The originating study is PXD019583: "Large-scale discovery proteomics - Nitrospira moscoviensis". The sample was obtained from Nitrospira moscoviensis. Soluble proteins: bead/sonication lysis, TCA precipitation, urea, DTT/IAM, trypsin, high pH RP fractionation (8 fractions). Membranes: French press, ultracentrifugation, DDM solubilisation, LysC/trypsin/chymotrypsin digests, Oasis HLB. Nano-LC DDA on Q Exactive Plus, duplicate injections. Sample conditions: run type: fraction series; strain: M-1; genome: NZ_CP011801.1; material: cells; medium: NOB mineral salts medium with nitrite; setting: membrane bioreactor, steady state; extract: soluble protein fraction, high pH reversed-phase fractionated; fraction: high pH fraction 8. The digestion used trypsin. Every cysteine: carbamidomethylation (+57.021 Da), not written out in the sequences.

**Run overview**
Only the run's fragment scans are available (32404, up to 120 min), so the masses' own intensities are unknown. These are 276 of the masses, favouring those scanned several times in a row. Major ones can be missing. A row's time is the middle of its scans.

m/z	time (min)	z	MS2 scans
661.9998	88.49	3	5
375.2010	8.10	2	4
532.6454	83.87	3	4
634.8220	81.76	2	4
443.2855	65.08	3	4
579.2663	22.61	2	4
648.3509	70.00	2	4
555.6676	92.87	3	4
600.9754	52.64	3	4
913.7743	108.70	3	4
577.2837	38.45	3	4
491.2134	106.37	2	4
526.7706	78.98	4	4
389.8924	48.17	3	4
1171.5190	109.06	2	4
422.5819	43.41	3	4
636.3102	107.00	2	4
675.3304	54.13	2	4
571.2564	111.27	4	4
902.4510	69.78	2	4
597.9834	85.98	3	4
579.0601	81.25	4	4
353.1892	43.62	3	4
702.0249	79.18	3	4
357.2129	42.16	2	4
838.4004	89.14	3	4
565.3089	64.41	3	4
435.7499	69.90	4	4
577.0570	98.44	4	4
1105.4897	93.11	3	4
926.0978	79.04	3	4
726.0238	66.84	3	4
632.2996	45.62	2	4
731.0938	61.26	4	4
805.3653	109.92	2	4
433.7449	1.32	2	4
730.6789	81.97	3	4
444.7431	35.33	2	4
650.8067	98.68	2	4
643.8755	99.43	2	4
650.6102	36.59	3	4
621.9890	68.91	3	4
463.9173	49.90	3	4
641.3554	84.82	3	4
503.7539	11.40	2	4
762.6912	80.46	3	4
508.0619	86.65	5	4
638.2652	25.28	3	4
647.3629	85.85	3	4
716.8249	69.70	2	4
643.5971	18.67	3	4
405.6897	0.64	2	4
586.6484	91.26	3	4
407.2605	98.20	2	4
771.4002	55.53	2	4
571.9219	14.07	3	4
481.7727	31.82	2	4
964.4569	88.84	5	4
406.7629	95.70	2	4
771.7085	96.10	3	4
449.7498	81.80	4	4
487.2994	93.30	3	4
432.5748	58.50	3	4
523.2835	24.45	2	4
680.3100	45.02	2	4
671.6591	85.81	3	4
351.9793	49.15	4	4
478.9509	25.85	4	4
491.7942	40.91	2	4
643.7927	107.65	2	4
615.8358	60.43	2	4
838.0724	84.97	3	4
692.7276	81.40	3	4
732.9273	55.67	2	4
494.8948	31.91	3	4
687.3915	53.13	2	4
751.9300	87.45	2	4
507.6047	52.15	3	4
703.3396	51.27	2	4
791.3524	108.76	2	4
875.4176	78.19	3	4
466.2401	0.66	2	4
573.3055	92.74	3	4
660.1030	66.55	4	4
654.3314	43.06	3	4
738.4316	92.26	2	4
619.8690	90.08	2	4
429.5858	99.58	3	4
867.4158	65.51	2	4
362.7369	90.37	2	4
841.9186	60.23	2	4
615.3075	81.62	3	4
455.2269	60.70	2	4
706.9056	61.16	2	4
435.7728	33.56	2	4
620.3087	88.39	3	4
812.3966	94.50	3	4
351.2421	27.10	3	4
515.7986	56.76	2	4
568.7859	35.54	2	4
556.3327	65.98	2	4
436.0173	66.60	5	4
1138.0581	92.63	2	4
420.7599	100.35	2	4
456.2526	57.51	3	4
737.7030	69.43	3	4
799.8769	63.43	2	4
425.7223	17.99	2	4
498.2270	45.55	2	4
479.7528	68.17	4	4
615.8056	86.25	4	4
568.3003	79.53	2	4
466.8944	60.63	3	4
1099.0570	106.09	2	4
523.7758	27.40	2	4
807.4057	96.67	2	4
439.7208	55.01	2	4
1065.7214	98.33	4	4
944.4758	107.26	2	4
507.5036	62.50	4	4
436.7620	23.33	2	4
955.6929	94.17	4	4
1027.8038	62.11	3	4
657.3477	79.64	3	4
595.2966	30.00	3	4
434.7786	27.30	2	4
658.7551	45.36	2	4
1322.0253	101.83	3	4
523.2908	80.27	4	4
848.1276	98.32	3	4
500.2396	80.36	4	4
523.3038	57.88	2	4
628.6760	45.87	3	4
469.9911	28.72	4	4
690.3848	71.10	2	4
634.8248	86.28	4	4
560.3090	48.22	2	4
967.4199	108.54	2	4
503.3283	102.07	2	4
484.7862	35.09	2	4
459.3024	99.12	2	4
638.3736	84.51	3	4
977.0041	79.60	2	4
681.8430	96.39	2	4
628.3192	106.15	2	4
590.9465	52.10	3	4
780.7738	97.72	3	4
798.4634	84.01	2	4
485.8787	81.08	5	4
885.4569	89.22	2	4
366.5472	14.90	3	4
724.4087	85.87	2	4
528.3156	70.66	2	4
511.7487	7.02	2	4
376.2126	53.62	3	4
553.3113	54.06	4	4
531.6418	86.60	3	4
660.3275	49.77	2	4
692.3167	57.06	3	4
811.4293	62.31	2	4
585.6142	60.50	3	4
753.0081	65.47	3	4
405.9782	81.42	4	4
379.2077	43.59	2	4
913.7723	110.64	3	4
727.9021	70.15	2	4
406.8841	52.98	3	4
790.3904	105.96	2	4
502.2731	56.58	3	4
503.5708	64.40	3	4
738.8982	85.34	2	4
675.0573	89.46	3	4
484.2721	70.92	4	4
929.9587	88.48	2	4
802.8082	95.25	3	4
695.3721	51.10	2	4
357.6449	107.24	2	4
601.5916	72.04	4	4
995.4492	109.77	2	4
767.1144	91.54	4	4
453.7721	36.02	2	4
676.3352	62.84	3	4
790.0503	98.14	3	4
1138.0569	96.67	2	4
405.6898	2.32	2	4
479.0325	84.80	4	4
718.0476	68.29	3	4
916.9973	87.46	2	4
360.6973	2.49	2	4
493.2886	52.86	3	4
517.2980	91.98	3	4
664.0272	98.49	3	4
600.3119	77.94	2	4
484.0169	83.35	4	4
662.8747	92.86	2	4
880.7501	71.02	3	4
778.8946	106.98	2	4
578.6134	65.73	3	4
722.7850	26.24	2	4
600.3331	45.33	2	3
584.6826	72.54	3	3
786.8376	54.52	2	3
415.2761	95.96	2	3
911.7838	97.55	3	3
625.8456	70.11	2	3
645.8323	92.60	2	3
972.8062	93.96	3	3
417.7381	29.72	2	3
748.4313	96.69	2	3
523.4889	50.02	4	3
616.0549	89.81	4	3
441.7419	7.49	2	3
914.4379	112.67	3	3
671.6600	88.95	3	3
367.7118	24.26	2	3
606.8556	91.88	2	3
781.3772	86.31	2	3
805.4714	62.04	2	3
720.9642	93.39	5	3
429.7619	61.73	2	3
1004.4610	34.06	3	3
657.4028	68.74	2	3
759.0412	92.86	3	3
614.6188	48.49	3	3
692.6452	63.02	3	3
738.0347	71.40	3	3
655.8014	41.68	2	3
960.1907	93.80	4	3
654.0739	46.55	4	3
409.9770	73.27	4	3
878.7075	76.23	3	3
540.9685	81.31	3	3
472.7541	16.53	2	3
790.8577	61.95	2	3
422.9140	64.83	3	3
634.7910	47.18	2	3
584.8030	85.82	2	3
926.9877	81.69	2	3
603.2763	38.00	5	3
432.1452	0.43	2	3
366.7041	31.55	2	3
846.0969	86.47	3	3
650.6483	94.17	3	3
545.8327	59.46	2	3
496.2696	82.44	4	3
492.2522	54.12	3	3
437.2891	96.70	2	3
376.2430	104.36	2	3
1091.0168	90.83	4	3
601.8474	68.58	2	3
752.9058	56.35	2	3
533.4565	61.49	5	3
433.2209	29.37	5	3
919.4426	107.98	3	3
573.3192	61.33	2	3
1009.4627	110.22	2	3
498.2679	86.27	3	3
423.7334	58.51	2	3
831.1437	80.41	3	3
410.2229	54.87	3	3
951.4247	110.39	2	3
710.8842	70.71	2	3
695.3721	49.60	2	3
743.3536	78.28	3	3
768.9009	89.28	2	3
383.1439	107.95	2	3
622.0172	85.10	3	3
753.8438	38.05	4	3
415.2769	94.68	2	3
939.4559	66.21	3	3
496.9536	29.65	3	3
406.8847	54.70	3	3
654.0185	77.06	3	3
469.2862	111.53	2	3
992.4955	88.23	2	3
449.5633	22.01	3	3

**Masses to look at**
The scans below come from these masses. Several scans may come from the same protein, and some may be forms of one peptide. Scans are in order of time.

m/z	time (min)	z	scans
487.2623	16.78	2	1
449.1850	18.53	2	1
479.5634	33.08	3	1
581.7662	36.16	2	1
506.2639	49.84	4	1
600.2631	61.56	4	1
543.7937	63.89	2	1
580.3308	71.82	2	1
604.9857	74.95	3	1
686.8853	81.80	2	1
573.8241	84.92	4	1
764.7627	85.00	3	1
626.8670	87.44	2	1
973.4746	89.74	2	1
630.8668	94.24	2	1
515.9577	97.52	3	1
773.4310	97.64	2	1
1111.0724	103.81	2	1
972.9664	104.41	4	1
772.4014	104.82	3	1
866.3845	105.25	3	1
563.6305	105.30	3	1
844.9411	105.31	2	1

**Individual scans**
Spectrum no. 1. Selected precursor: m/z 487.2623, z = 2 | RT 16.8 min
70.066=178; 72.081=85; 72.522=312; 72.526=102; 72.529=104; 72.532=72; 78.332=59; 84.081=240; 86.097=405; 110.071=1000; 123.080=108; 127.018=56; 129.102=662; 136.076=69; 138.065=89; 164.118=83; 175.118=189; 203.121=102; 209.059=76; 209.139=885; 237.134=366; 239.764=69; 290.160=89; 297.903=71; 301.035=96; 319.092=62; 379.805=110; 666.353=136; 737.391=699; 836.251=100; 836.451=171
Annotation:
imm. H: 110.07
a(2)+: 209.14
y(7)+: 737.39
imm. L/I: 86.10
b(2)+: 237.13
y(1)+: 175.12
y(8)+: 836.45
y(6)+: 666.35
b(3)-H2O+: 290.16
imm. V: 72.08
imm. Y: 136.08
Putative peptide: HVALTGGYR
Conf.: confident, 99%
Protein: Protochlamydia outer membrane protein domain-containing protein (NITMOv2_2417, A0A0K2GE02)

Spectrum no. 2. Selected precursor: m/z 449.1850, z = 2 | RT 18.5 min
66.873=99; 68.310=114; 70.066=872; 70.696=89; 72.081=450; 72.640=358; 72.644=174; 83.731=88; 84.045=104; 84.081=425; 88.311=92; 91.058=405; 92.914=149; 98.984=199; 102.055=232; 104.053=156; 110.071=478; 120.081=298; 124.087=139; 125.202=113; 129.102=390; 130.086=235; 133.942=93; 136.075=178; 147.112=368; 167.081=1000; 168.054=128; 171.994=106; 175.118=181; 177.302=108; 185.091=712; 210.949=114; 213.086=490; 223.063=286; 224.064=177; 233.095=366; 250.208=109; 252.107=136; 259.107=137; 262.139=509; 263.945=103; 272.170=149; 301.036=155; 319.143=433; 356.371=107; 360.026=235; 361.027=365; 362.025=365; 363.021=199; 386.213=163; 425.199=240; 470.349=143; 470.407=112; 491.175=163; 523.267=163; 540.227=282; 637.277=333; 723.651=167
Annotation:
imm. P: 70.07
y(2)+: 262.14
y(5)++: 319.14
imm. K-NH3: 84.08
y(1)-H2O+: 129.10
y(1)+: 147.11
a(2)+: 233.10
y(5)+: 637.28
y(4)+: 540.23
y(3)+: 425.20
y(1)-NH3+: 130.09
a(1)+: 102.06
imm. Y: 136.08
int(PDYD): 491.18
imm. M: 104.05
imm. E-H2O: 84.05
Putative peptide: EMPDYDK
Conf.: confident, 99%
Protein: phosphoserine phosphatase (thrH, A0A0K2GIK2)

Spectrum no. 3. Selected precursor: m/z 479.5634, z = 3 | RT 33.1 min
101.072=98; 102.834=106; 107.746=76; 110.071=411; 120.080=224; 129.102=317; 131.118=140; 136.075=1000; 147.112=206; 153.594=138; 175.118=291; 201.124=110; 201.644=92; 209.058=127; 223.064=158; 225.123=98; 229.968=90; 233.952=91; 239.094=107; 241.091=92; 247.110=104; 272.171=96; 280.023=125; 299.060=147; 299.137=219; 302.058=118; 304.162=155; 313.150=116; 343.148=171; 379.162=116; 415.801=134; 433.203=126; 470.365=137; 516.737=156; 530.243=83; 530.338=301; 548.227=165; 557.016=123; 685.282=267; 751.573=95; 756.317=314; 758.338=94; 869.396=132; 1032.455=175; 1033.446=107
Annotation:
imm. Y: 136.08
imm. H: 110.07
y(6)+: 756.32
y(1)+: 175.12
y(5)+: 685.28
y(8)+: 1032.46
y(5)++: 343.15
y(4)+: 548.23
y(8)++: 516.74
y(2)+: 304.16
y(7)+: 869.40
y(3)+: 433.20
b(2)-NH3+: 225.12
Putative peptide: IQYYLAHDEER
Conf.: confident, 99%
Protein: Spore protein YkvP/CgeB glycosyl transferase-like domain-containing protein (NITMOv2_3504, A0A0K2GG22)

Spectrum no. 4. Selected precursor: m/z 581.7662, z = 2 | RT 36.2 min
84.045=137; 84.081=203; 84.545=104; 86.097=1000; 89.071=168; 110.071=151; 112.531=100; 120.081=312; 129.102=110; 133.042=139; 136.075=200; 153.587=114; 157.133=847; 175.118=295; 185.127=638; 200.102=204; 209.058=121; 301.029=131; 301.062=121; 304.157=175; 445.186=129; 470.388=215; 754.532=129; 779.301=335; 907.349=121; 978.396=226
Annotation:
imm. L/I: 86.10
a(2)+: 157.13
b(2)+: 185.13
y(5)+: 779.30
y(1)+: 175.12
y(7)+: 978.40
int(AQ): 200.10
y(2)+: 304.16
imm. C(cam): 133.04
y(6)-H2O++: 445.19
y(6)+: 907.35
Putative peptide: ALAQWCEER
Conf.: confident, 99%
Protein: Serine aminopeptidase S33 domain-containing protein (NITMOv2_4849, A0A0K2GKR5)

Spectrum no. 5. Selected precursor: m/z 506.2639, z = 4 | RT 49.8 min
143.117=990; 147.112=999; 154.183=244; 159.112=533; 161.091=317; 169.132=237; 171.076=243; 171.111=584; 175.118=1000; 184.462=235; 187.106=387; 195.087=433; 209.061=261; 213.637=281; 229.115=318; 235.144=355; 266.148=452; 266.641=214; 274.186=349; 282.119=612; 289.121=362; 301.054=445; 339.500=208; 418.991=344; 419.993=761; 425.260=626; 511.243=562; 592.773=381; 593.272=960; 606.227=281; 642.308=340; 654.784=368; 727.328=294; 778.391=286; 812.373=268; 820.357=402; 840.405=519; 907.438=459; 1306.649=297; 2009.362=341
Annotation:
y(1)+: 175.12
a(2)+: 143.12
y(3)+: 425.26
b(2)+: 171.11
y(8)++: 511.24
y(7)+: 907.44
y(9)++: 592.77
y(10)++: 642.31
y(6)+: 778.39
Putative peptide: VAVSPVSVVYNEDTHHLR
Conf.: probable, 90%
Protein: Protochlamydia outer membrane protein domain-containing protein (NITMOv2_2417, A0A0K2GE02)

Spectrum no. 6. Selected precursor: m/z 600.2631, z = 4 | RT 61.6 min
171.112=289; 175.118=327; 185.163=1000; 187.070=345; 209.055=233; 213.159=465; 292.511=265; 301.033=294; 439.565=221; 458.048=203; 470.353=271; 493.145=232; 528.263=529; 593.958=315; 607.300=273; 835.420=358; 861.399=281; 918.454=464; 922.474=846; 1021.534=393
Annotation:
a(2)+: 185.16
y(8)++: 528.26
b(2)+: 213.16
y(7)+: 918.45
y(1)+: 175.12
y(10)++: 607.30
Putative peptide: LVSCSEDDMFASHGHSIWYR at M+1
Conf.: probable, 90%
Protein: Spore protein YkvP/CgeB glycosyl transferase-like domain-containing protein (NITMOv2_3504, A0A0K2GG22)

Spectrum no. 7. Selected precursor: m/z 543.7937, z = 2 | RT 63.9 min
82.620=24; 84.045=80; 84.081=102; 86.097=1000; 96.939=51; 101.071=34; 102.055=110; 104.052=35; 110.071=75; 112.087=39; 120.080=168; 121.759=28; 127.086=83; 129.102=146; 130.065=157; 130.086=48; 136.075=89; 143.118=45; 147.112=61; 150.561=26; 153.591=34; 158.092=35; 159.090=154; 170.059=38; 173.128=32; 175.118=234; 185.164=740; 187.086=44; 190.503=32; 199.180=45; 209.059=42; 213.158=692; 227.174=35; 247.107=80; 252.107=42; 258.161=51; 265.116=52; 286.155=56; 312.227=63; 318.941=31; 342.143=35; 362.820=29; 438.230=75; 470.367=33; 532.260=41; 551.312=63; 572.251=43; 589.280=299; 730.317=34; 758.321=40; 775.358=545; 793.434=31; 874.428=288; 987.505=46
Annotation:
imm. L/I: 86.10
a(2)+: 185.16
b(2)+: 213.16
y(6)+: 775.36
y(5)+: 589.28
y(7)+: 874.43
y(1)+: 175.12
imm. W: 159.09
b(3)+: 312.23
int(VW): 286.16
y(8)+: 987.51
y(5)-NH3+: 572.25
y(4)+: 532.26
imm. R-NH3: 112.09
y(1)-NH3+: 158.09
Putative peptide: VLVWGNGWR
Conf.: confident, 99%
Protein: Spore protein YkvP/CgeB glycosyl transferase-like domain-containing protein (NITMOv2_3504, A0A0K2GG22)

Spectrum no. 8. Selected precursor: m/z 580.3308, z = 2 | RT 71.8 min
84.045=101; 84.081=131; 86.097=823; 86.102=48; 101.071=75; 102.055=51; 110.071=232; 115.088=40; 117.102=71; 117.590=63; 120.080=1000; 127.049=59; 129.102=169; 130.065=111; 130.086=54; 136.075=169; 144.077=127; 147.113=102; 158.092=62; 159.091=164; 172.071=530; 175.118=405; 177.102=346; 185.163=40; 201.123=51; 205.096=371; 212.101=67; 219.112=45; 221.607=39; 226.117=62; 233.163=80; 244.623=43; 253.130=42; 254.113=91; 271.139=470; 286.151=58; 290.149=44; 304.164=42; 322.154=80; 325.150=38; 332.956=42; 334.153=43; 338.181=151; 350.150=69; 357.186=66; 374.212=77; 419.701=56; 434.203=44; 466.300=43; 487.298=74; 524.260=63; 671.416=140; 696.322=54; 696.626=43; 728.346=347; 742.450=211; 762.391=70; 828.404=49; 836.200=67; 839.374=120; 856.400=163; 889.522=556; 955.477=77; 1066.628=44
Annotation:
imm. F: 120.08
imm. L/I: 86.10
y(8)+: 889.52
b(2)+: 172.07
b(3)+: 271.14
y(1)+: 175.12
y(7)+: 742.45
y(6)+: 671.42
a(2)+: 144.08
imm. Q-NH3: 84.05
b(3)-NH3+: 254.11
y(3)+: 374.21
imm. Q: 101.07
y(4)+: 487.30
y(3)-NH3+: 357.19
y(1)-NH3+: 158.09
y(2)-NH3+: 286.15
int(FA): 219.11
int(FAA): 290.15
b(3)-H2O+: 253.13
Putative peptide: NGVFAALLAQR
Conf.: confident, 99%
Protein: 2-methylcitrate dehydratase (prpD, A0A0K2G6A2)
Likely also present: GFVQGFWYR/2 at m/z 580.28, with b(2)+ 205.10, b(3)+ 304.16, y(2)+ 338.18, y(3)+ 524.26, y(5)+ 728.35, y(6)+ 856.40, y(7)+ 955.48

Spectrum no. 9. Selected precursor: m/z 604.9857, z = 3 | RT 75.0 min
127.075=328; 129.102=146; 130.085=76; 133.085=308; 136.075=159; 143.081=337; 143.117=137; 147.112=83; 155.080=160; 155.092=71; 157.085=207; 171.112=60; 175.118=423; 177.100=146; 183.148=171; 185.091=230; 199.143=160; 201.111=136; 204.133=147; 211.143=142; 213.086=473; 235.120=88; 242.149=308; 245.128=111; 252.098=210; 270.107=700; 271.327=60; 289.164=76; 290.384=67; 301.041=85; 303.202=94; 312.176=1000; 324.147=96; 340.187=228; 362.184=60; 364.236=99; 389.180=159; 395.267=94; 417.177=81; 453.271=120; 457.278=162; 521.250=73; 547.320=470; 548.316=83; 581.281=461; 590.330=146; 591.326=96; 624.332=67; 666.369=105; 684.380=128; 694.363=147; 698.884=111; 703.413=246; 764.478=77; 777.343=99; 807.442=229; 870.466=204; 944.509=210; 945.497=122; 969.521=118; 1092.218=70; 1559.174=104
Annotation:
y(2)+: 312.18
b(3)+: 270.11
b(2)+: 213.09
y(5)+: 581.28
y(1)+: 175.12
int(PIELHL): 703.41
a(2)+: 185.09
y(7)+: 807.44
int(PIE): 340.19
y(8)+: 944.51
b(3)-H2O+: 252.10
a(4)+: 389.18
y(6)+: 694.36
int(PIELH): 590.33
int(PIEL): 453.27
y(12)++: 698.88
int(LHL): 364.24
b(4)+: 417.18
Putative peptide: DPGFPIELHLIPGDHR
Conf.: probable, 90%
Protein: Serine aminopeptidase S33 domain-containing protein (NITMOv2_4849, A0A0K2GKR5)

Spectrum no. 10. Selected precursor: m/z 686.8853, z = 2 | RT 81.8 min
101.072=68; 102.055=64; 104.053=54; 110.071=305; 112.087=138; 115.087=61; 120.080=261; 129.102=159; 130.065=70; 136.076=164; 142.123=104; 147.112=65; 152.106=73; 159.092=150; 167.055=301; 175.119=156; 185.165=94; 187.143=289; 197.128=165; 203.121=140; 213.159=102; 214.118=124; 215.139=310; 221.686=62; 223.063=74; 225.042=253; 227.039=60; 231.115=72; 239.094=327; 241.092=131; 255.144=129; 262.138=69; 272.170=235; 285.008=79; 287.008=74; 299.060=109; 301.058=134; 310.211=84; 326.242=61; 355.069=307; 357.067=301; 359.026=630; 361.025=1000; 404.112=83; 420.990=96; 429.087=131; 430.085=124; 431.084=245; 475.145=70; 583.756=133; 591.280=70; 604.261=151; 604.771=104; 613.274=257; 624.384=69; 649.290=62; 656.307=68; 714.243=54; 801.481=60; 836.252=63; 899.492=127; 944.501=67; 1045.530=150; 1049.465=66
Annotation:
b(2)+: 215.14
a(2)+: 187.14
b(2)-H2O+: 197.13
y(1)-H2O+: 129.10
b(8)+: 899.49
b(3)-H2O+: 310.21
y(2)+: 262.14
imm. Q: 101.07
y(8)+: 944.50
y(1)+: 147.11
Putative peptide: LTITDIQNVIDK
Conf.: probable, 90%
Protein: phosphoserine phosphatase (thrH, A0A0K2GIK2)

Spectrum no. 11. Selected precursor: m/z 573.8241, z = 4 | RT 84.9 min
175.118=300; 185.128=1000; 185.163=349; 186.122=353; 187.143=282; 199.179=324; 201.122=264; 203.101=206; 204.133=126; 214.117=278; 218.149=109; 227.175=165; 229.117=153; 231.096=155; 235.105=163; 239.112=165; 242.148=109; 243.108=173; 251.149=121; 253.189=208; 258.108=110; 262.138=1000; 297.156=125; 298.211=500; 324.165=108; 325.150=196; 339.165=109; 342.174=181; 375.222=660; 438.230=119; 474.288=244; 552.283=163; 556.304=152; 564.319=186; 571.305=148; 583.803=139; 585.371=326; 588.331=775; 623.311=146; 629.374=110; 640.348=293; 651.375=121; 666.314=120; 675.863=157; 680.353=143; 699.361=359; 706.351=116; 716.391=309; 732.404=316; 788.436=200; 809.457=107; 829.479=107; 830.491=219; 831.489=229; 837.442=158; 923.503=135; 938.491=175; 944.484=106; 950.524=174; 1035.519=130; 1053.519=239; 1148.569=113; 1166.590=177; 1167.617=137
Annotation:
y(2)+: 262.14
b(2)+: 185.13
y(5)+: 588.33
y(3)+: 375.22
b(3)+: 298.21
y(6)-NH3+: 699.36
b(13)++: 732.40
y(6)+: 716.39
y(4)+: 474.29
int(QNV): 342.17
b(17)-H2O++: 950.52
y(5)-NH3+: 571.31
y(7)+: 829.48
Putative peptide: LAILDEHKLTITDIQNVIDK
Conf.: probable, 90%
Protein: phosphoserine phosphatase (thrH, A0A0K2GIK2)

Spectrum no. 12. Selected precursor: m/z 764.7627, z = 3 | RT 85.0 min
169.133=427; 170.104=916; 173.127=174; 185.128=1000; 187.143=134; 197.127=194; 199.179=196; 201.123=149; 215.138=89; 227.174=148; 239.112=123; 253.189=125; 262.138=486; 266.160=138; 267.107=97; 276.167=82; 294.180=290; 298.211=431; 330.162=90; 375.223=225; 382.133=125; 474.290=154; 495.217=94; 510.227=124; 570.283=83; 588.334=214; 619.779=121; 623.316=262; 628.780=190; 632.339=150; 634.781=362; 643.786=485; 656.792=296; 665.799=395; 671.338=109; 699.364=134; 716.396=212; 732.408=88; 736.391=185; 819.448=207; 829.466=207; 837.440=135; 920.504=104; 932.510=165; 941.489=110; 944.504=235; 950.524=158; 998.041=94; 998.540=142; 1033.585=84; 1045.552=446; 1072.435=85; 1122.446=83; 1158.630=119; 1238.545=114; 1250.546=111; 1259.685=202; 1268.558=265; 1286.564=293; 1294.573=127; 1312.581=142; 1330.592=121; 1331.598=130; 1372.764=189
The same neutral mass as scan 11, in a different charge state and at about the same time. The peaks in common include that scan's b(3)+, b(13)++, y(2)+, y(3)+, y(4)+, y(5)+, y(6)+ and y(7)+.
Annotation:
b(2)+: 185.13
y(2)+: 262.14
y(9)+: 1045.55
b(3)+: 298.21
y(8)+: 944.50
y(3)+: 375.22
y(5)+: 588.33
y(6)+: 716.40
y(7)+: 829.47
y(11)+: 1259.69
y(12)+: 1372.76
b(17)-H2O++: 950.52
y(4)+: 474.29
y(17)++ M+1: 998.54
y(6)-NH3+: 699.36
int(DEH): 382.13
int(DEHK): 510.23
y(10)+: 1158.63
y(16)++: 941.49
b(8)+: 920.50
y(17)++: 998.04
int(LDEH): 495.22
int(ITD): 330.16
b(13)++: 732.41
b(9)+: 1033.59
Putative peptide: LAILDEHKLTITDIQNVIDK
Conf.: confident, 99%
Protein: phosphoserine phosphatase (thrH, A0A0K2GIK2)

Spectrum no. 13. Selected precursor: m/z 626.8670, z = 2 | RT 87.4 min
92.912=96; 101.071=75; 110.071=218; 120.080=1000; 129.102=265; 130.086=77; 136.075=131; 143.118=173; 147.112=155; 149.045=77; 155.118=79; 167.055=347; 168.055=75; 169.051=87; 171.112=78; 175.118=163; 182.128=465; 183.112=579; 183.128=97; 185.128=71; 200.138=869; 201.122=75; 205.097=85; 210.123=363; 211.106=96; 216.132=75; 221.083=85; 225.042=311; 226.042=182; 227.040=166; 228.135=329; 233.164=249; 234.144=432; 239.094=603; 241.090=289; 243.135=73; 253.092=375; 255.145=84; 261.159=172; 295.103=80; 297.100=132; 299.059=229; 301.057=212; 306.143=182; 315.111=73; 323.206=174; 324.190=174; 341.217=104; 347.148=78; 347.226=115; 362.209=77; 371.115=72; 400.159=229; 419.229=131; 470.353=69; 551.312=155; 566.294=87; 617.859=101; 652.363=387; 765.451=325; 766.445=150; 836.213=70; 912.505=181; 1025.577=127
Annotation:
imm. F: 120.08
a(2)+: 200.14
int(LS-H2O): 183.11
y(2)+: 234.14
y(6)+: 652.36
b(2)-H2O+: 210.12
b(2)+: 228.14
y(7)+: 765.45
y(1)-H2O+: 129.10
int(LF-CO): 233.16
int(TGF): 306.14
y(8)+: 912.51
b(3)-NH3+: 324.19
b(3)-H2O+: 323.21
int(LF): 261.16
y(1)+: 147.11
y(5)+: 551.31
int(FITG): 419.23
y(3)+: 347.23
b(3)+: 341.22
prec-H2O++: 617.86
b(2)-NH3+: 211.11
int(GF): 205.10
y(1)-NH3+: 130.09
int(LS): 201.12
a(1)+: 101.07
y(2)-H2O+: 216.13
Putative peptide: QVLFITGFLSK
Conf.: confident, 99%
Protein: Serine aminopeptidase S33 domain-containing protein (NITMOv2_4849, A0A0K2GKR5)

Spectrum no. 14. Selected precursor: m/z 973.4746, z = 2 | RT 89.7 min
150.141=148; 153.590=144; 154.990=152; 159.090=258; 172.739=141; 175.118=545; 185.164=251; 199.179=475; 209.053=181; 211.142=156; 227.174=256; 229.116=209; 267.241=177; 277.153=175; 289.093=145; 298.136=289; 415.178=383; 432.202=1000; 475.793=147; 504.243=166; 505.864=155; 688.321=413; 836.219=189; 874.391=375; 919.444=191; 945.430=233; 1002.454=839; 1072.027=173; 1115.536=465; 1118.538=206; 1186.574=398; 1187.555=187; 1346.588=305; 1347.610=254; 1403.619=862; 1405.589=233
Annotation:
y(3)+: 432.20
y(13)+: 1403.62
y(9)+: 1002.45
y(1)+: 175.12
a(2)+: 199.18
y(10)+: 1115.54
y(6)+: 688.32
y(11)+: 1186.57
y(3)-NH3+: 415.18
y(7)+: 874.39
y(12)+: 1346.59
imm. W: 159.09
b(2)+: 227.17
y(8)+: 945.43
int(LD): 229.12
int(GCA): 289.09
Putative peptide: LLDSLGCALGAWNAAPCR at M+1
Conf.: confident, 99%
Protein: 2-methylcitrate dehydratase (prpD, A0A0K2G6A2)

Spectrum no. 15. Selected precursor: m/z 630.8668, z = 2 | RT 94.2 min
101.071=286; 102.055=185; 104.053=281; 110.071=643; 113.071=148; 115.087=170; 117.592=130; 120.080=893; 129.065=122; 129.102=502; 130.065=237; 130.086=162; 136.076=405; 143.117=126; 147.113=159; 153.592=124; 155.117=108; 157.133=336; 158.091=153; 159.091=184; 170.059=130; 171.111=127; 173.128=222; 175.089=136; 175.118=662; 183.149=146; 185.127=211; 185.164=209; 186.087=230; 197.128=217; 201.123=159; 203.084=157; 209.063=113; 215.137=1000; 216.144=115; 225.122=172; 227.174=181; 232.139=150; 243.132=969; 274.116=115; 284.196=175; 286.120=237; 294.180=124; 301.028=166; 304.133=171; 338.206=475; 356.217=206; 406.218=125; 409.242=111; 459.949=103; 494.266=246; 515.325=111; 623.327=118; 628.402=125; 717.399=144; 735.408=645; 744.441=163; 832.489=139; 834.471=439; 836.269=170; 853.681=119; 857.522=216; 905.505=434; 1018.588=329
Annotation: none made
Putative peptide: no confident match

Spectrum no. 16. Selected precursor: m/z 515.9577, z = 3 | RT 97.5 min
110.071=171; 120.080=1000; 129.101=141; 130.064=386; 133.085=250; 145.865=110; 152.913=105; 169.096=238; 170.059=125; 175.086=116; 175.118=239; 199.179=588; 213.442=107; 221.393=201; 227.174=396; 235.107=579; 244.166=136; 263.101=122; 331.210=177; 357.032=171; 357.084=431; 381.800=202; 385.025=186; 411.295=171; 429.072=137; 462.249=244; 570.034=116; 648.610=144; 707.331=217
Annotation:
imm. F: 120.08
a(2)+: 199.18
b(2)+: 227.17
y(4)+: 462.25
y(1)+: 175.12
y(6)+: 707.33
y(3)+: 331.21
int(ILIA): 411.30
Putative peptide: LILIAPAFNMMGVR
Conf.: probable, 90%
Protein: Serine aminopeptidase S33 domain-containing protein (NITMOv2_4849, A0A0K2GKR5)

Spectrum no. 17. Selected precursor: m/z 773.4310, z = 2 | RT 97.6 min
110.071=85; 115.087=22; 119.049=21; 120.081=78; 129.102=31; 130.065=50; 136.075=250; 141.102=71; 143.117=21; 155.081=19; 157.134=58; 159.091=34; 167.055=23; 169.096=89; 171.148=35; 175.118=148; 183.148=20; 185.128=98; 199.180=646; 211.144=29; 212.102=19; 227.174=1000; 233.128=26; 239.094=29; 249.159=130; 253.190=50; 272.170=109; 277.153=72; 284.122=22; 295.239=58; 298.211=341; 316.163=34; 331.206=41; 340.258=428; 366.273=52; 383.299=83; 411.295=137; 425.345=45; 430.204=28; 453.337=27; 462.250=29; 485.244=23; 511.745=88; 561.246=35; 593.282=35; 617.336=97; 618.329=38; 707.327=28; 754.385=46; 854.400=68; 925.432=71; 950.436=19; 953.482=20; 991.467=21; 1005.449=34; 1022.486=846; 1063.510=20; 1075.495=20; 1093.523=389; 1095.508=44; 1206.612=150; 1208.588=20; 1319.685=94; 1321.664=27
The same neutral mass as scan 16, in a different charge state and at about the same time. Shared peaks include scan 16's b(2)+, y(1)+, y(3)+, y(4)+ and y(6)+.
Annotation:
b(2)+: 227.17
y(9)+: 1022.49
a(2)+: 199.18
b(3)+: 340.26
y(10)+: 1093.52
int(LIA): 298.21
y(11)+: 1206.61
y(1)+: 175.12
int(ILIA): 411.30
int(IA): 185.13
y(12)+: 1319.69
int(AP): 169.10
y(9)++: 511.75
imm. F: 120.08
y(8)+: 925.43
int(AP-CO): 141.10
y(7)+: 854.40
int(IA-CO): 157.13
a(4)+: 425.35
y(3)+: 331.21
y(5)+: 593.28
int(PAFNM): 561.25
int(PAF): 316.16
y(9)-NH3+: 1005.45
y(4)+: 462.25
y(6)+: 707.33
int(PAFN): 430.20
b(4)+: 453.34
Putative peptide: LILIAPAFNMMGVR
Conf.: confident, 99%
Protein: Serine aminopeptidase S33 domain-containing protein (NITMOv2_4849, A0A0K2GKR5)

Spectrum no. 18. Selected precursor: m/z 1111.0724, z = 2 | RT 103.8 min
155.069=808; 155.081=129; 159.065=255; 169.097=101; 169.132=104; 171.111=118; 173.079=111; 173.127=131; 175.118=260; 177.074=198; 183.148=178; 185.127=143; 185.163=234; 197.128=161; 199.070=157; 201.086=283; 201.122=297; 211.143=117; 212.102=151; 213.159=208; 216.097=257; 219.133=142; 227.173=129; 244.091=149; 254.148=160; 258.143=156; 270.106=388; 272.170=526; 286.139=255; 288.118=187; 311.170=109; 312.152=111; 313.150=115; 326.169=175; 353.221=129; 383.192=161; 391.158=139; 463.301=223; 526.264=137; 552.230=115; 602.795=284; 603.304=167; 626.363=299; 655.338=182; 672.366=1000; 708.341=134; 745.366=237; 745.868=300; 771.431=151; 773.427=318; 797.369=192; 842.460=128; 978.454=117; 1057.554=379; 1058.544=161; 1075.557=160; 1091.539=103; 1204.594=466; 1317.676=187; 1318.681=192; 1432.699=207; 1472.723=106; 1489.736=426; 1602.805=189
Annotation:
b(10)+: 1204.59
b(13)+: 1489.74
int(AES-H2O): 270.11
b(6)+: 773.43
b(13)++ M+1: 745.87
b(5)+: 626.36
y(2)-H2O+: 201.12
b(10)++: 602.80
int(LDG): 286.14
b(13)++: 745.37
a(2)+: 185.16
b(4)+: 463.30
b(2)+: 213.16
b(12)+: 1432.70
b(11)+ M+1: 1318.68
b(14)+: 1602.81
int(AES): 288.12
b(11)+: 1317.68
b(19)++: 1058.54
b(9)+: 1075.56
y(2)+: 219.13
b(12)-NH3++: 708.34
b(7)-H2O+: 842.46
Putative peptide: IVIHYFSSQELDGLAESLLS
Conf.: confident, 99%
Protein: Chromosomal partitioning protein ParB (parB, A0A0K2G720)

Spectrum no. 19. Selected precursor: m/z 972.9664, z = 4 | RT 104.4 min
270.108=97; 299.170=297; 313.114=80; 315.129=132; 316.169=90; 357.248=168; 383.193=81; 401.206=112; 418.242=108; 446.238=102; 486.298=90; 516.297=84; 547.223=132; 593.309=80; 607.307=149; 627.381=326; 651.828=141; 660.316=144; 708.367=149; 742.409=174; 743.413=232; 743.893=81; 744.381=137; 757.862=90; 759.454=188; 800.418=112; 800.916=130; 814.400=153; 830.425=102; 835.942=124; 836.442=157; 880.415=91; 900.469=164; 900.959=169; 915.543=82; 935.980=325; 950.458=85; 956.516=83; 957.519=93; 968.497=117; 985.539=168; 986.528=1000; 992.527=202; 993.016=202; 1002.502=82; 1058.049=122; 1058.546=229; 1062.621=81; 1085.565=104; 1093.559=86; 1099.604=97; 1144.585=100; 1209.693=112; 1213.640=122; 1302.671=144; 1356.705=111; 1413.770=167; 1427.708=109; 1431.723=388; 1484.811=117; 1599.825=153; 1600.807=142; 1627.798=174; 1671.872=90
Annotation:
y(17)++: 935.98
b(3)+: 299.17
y(19)++ M+1: 1058.55
y(18)++: 992.53
y(7)+: 759.45
y(3)+: 357.25
y(12)+: 1413.77
y(16)++: 900.47
y(15)++ M+1: 836.44
y(14)+: 1599.83
int(AAGD): 315.13
y(14)++ M+1: 800.92
y(15)++: 835.94
y(19)++: 1058.05
y(13)+: 1484.81
y(10)+: 1209.69
y(14)++: 800.42
a(4)+: 418.24
b(4)+: 446.24
int(AML): 316.17
y(20)++: 1093.56
b(9)-NH3+: 950.46
y(8)+: 915.54
y(9)+: 1062.62
b(5)+: 593.31
Putative peptide: ALNFFTMAAGDAYNDTAMLAEADAGFFFRPPAHLPK
Conf.: probable, 90%
Protein: phosphoserine phosphatase (thrH, A0A0K2GIK2)

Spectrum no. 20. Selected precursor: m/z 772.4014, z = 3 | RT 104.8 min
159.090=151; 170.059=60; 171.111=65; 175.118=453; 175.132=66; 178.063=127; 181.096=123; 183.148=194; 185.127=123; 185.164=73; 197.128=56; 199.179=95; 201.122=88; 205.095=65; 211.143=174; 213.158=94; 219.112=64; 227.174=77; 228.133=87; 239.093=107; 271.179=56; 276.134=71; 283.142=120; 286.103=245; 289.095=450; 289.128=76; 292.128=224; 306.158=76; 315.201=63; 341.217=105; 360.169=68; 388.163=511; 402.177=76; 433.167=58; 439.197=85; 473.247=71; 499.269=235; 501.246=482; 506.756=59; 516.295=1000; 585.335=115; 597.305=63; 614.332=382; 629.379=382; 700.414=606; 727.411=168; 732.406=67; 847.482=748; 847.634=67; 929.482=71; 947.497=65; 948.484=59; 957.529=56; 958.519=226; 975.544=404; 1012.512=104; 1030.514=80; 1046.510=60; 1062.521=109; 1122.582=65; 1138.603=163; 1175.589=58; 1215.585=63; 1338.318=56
Annotation:
y(4)+: 516.30
y(7)+: 847.48
y(6)+: 700.41
b(3)+: 388.16
b(4)+: 501.25
y(1)+: 175.12
b(2)+: 289.10
y(8)+: 975.54
b(5)+: 614.33
y(5)+: 629.38
y(4)-NH3+: 499.27
y(8)-NH3+: 958.52
int(YQ): 292.13
int(LP-CO): 183.15
int(LP): 211.14
b(6)+: 727.41
y(9)+: 1138.60
int(AL): 185.13
int(QVI): 341.22
b(9)-H2O+: 1012.51
int(II-CO): 199.18
int(VI): 213.16
int(LS): 201.12
int(QV): 228.13
int(FYQ): 439.20
b(9)+: 1030.51
int(II): 227.17
y(2)+: 306.16
y(2)-NH3+: 289.13
int(VI-CO): 185.16
int(QF): 276.13
b(8)+: 929.48
a(3)+: 360.17
int(FA): 219.11
b(5)-NH3+: 597.31
Putative peptide: CQVIILSDTFYQFALPLMR
Conf.: confident, 99%
Protein: phosphoserine phosphatase (thrH, A0A0K2GIK2)

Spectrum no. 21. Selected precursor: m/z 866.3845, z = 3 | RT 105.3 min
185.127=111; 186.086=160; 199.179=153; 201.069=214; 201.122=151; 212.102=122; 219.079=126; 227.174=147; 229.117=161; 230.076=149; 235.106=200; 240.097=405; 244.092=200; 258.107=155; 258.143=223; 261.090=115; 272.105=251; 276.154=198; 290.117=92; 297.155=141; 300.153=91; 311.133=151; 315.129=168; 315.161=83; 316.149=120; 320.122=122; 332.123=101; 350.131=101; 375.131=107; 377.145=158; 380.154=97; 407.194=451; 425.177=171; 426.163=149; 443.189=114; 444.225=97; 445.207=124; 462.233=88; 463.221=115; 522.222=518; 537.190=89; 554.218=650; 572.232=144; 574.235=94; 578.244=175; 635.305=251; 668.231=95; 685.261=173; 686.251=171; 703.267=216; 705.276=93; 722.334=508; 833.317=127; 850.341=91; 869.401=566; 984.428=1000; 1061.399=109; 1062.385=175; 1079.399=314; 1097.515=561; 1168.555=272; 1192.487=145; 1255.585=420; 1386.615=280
Annotation: none made
Putative peptide: unassigned

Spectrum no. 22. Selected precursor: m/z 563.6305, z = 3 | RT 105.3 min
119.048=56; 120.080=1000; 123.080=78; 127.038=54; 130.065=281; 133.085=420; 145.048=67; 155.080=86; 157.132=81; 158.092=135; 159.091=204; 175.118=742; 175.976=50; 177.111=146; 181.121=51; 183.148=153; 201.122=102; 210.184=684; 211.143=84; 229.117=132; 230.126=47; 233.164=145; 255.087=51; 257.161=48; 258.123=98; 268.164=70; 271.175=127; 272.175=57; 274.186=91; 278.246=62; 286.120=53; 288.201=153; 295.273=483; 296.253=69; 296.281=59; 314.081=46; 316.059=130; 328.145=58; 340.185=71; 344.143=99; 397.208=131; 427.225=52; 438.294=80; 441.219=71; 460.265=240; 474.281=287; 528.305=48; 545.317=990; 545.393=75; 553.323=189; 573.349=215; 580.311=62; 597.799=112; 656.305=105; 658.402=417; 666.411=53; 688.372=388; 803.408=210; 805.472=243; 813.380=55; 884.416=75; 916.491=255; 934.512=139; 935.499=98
Annotation:
imm. F: 120.08
y(4)+: 545.32
y(1)+: 175.12
y(5)+: 658.40
y(3)+: 474.28
y(6)+: 805.47
imm. W: 159.09
y(2)+: 288.20
int(PL-CO): 183.15
y(7)+: 934.51
y(1)-NH3+: 158.09
int(VE): 229.12
int(GPLE): 397.21
y(2)-NH3+: 271.18
b(7)+: 656.31
int(VE-CO): 201.12
a(3)+: 258.12
int(GP): 155.08
int(PL): 211.14
b(9)+: 884.42
int(PLE): 340.19
int(GPL): 268.16
b(3)+: 286.12
Putative peptide: MGPLEGAVEFIAWLR
Conf.: confident, 99%
Protein: phosphoserine phosphatase (thrH, A0A0K2GIK2)

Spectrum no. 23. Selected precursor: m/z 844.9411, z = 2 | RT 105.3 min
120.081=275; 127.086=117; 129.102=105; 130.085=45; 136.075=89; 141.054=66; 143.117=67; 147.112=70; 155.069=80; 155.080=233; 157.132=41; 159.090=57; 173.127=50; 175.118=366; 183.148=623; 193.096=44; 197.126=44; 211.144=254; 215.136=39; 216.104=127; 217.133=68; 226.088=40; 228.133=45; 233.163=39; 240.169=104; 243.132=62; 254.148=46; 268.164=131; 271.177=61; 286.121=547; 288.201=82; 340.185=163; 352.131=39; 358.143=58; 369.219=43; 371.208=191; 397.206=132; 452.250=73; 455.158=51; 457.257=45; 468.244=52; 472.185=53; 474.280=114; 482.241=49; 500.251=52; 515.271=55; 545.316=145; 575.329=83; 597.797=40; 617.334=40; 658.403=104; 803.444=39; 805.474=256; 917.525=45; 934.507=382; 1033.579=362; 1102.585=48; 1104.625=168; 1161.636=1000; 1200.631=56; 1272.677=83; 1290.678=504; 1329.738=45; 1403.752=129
The same neutral mass as scan 22, in a different charge state and at about the same time. The peaks in common include scan 22's b(3)+, y(1)+, y(2)+, y(3)+, y(4)+, y(5)+, y(6)+ and y(7)+.
Annotation:
y(10)+: 1161.64
int(PL-CO): 183.15
b(3)+: 286.12
y(11)+: 1290.68
y(7)+: 934.51
y(1)+: 175.12
y(8)+: 1033.58
imm. F: 120.08
y(6)+: 805.47
int(PL): 211.14
int(GP): 155.08
int(IAW): 371.21
y(9)+: 1104.63
int(PLE): 340.19
y(4)+: 545.32
int(GPLE): 397.21
int(GPL): 268.16
y(12)+: 1403.75
int(GP-CO): 127.09
y(3)+: 474.28
y(5)+: 658.40
y(11)-H2O+: 1272.68
y(2)+: 288.20
int(LE): 243.13
y(2)-NH3+: 271.18
imm. W: 159.09
int(PLEGA): 468.24
y(3)-NH3+: 457.26
int(GAV): 228.13
int(LE-CO): 215.14
Putative peptide: MGPLEGAVEFIAWLR
Conf.: confident, 99%
Protein: phosphoserine phosphatase (thrH, A0A0K2GIK2)

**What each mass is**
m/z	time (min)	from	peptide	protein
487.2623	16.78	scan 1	HVALTGGYR	Protochlamydia outer membrane protein domain-containing protein (A0A0K2GE02)
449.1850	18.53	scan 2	EMPDYDK	thrH
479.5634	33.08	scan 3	IQYYLAHDEER	Spore protein YkvP/CgeB glycosyl transferase-like domain-containing protein (A0A0K2GG22)
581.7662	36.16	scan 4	ALAQWCEER	Serine aminopeptidase S33 domain-containing protein (A0A0K2GKR5)
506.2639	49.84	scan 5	VAVSPVSVVYNEDTHHLR	Protochlamydia outer membrane protein domain-containing protein (A0A0K2GE02)
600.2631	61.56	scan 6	LVSCSEDDMFASHGHSIWYR at M+1	Spore protein YkvP/CgeB glycosyl transferase-like domain-containing protein (A0A0K2GG22)
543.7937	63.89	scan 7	VLVWGNGWR	Spore protein YkvP/CgeB glycosyl transferase-like domain-containing protein (A0A0K2GG22)
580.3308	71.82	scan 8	NGVFAALLAQR	prpD
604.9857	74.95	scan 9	DPGFPIELHLIPGDHR	Serine aminopeptidase S33 domain-containing protein (A0A0K2GKR5)
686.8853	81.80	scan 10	LTITDIQNVIDK	thrH
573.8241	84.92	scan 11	LAILDEHKLTITDIQNVIDK	thrH
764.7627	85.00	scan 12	LAILDEHKLTITDIQNVIDK	thrH
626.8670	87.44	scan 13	QVLFITGFLSK	Serine aminopeptidase S33 domain-containing protein (A0A0K2GKR5)
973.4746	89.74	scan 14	LLDSLGCALGAWNAAPCR at M+1	prpD
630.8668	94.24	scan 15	unknown	-
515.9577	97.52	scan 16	LILIAPAFNMMGVR	Serine aminopeptidase S33 domain-containing protein (A0A0K2GKR5)
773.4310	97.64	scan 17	LILIAPAFNMMGVR	Serine aminopeptidase S33 domain-containing protein (A0A0K2GKR5)
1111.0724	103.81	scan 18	IVIHYFSSQELDGLAESLLS	parB
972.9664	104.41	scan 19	ALNFFTMAAGDAYNDTAMLAEADAGFFFRPPAHLPK	thrH
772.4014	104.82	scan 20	CQVIILSDTFYQFALPLMR	thrH
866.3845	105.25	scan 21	unknown	-
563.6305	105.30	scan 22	MGPLEGAVEFIAWLR	thrH
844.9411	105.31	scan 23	MGPLEGAVEFIAWLR	thrH

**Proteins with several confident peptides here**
- Scans 1 and 5: 2 peptides of Protochlamydia outer membrane protein domain-containing protein (NITMOv2_2417, A0A0K2GE02). These scans cover residues 232-249 and 287-295 of its 338 residues.
- Scans 2, 10, 11, 12, 19, 20, 22 and 23: 6 peptides of phosphoserine phosphatase (thrH, A0A0K2GIK2). These scans cover residues 38-44, 50-84, 87-105 and 145-180 of its 205 residues.
- Scans 3, 6 and 7: 3 peptides of Spore protein YkvP/CgeB glycosyl transferase-like domain-containing protein (NITMOv2_3504, A0A0K2GG22). These scans cover residues 107-126, 207-215 and 303-313 of its 350 residues.
- Scans 4, 9, 13, 16 and 17: 4 peptides of Serine aminopeptidase S33 domain-containing protein (NITMOv2_4849, A0A0K2GKR5). These scans cover residues 28-38, 46-54, 123-136 and 218-233 of its 250 residues.
- Scans 8 and 14: 2 peptides of 2-methylcitrate dehydratase (prpD, A0A0K2G6A2). These scans cover residues 30-47 and 208-218 of its 475 residues.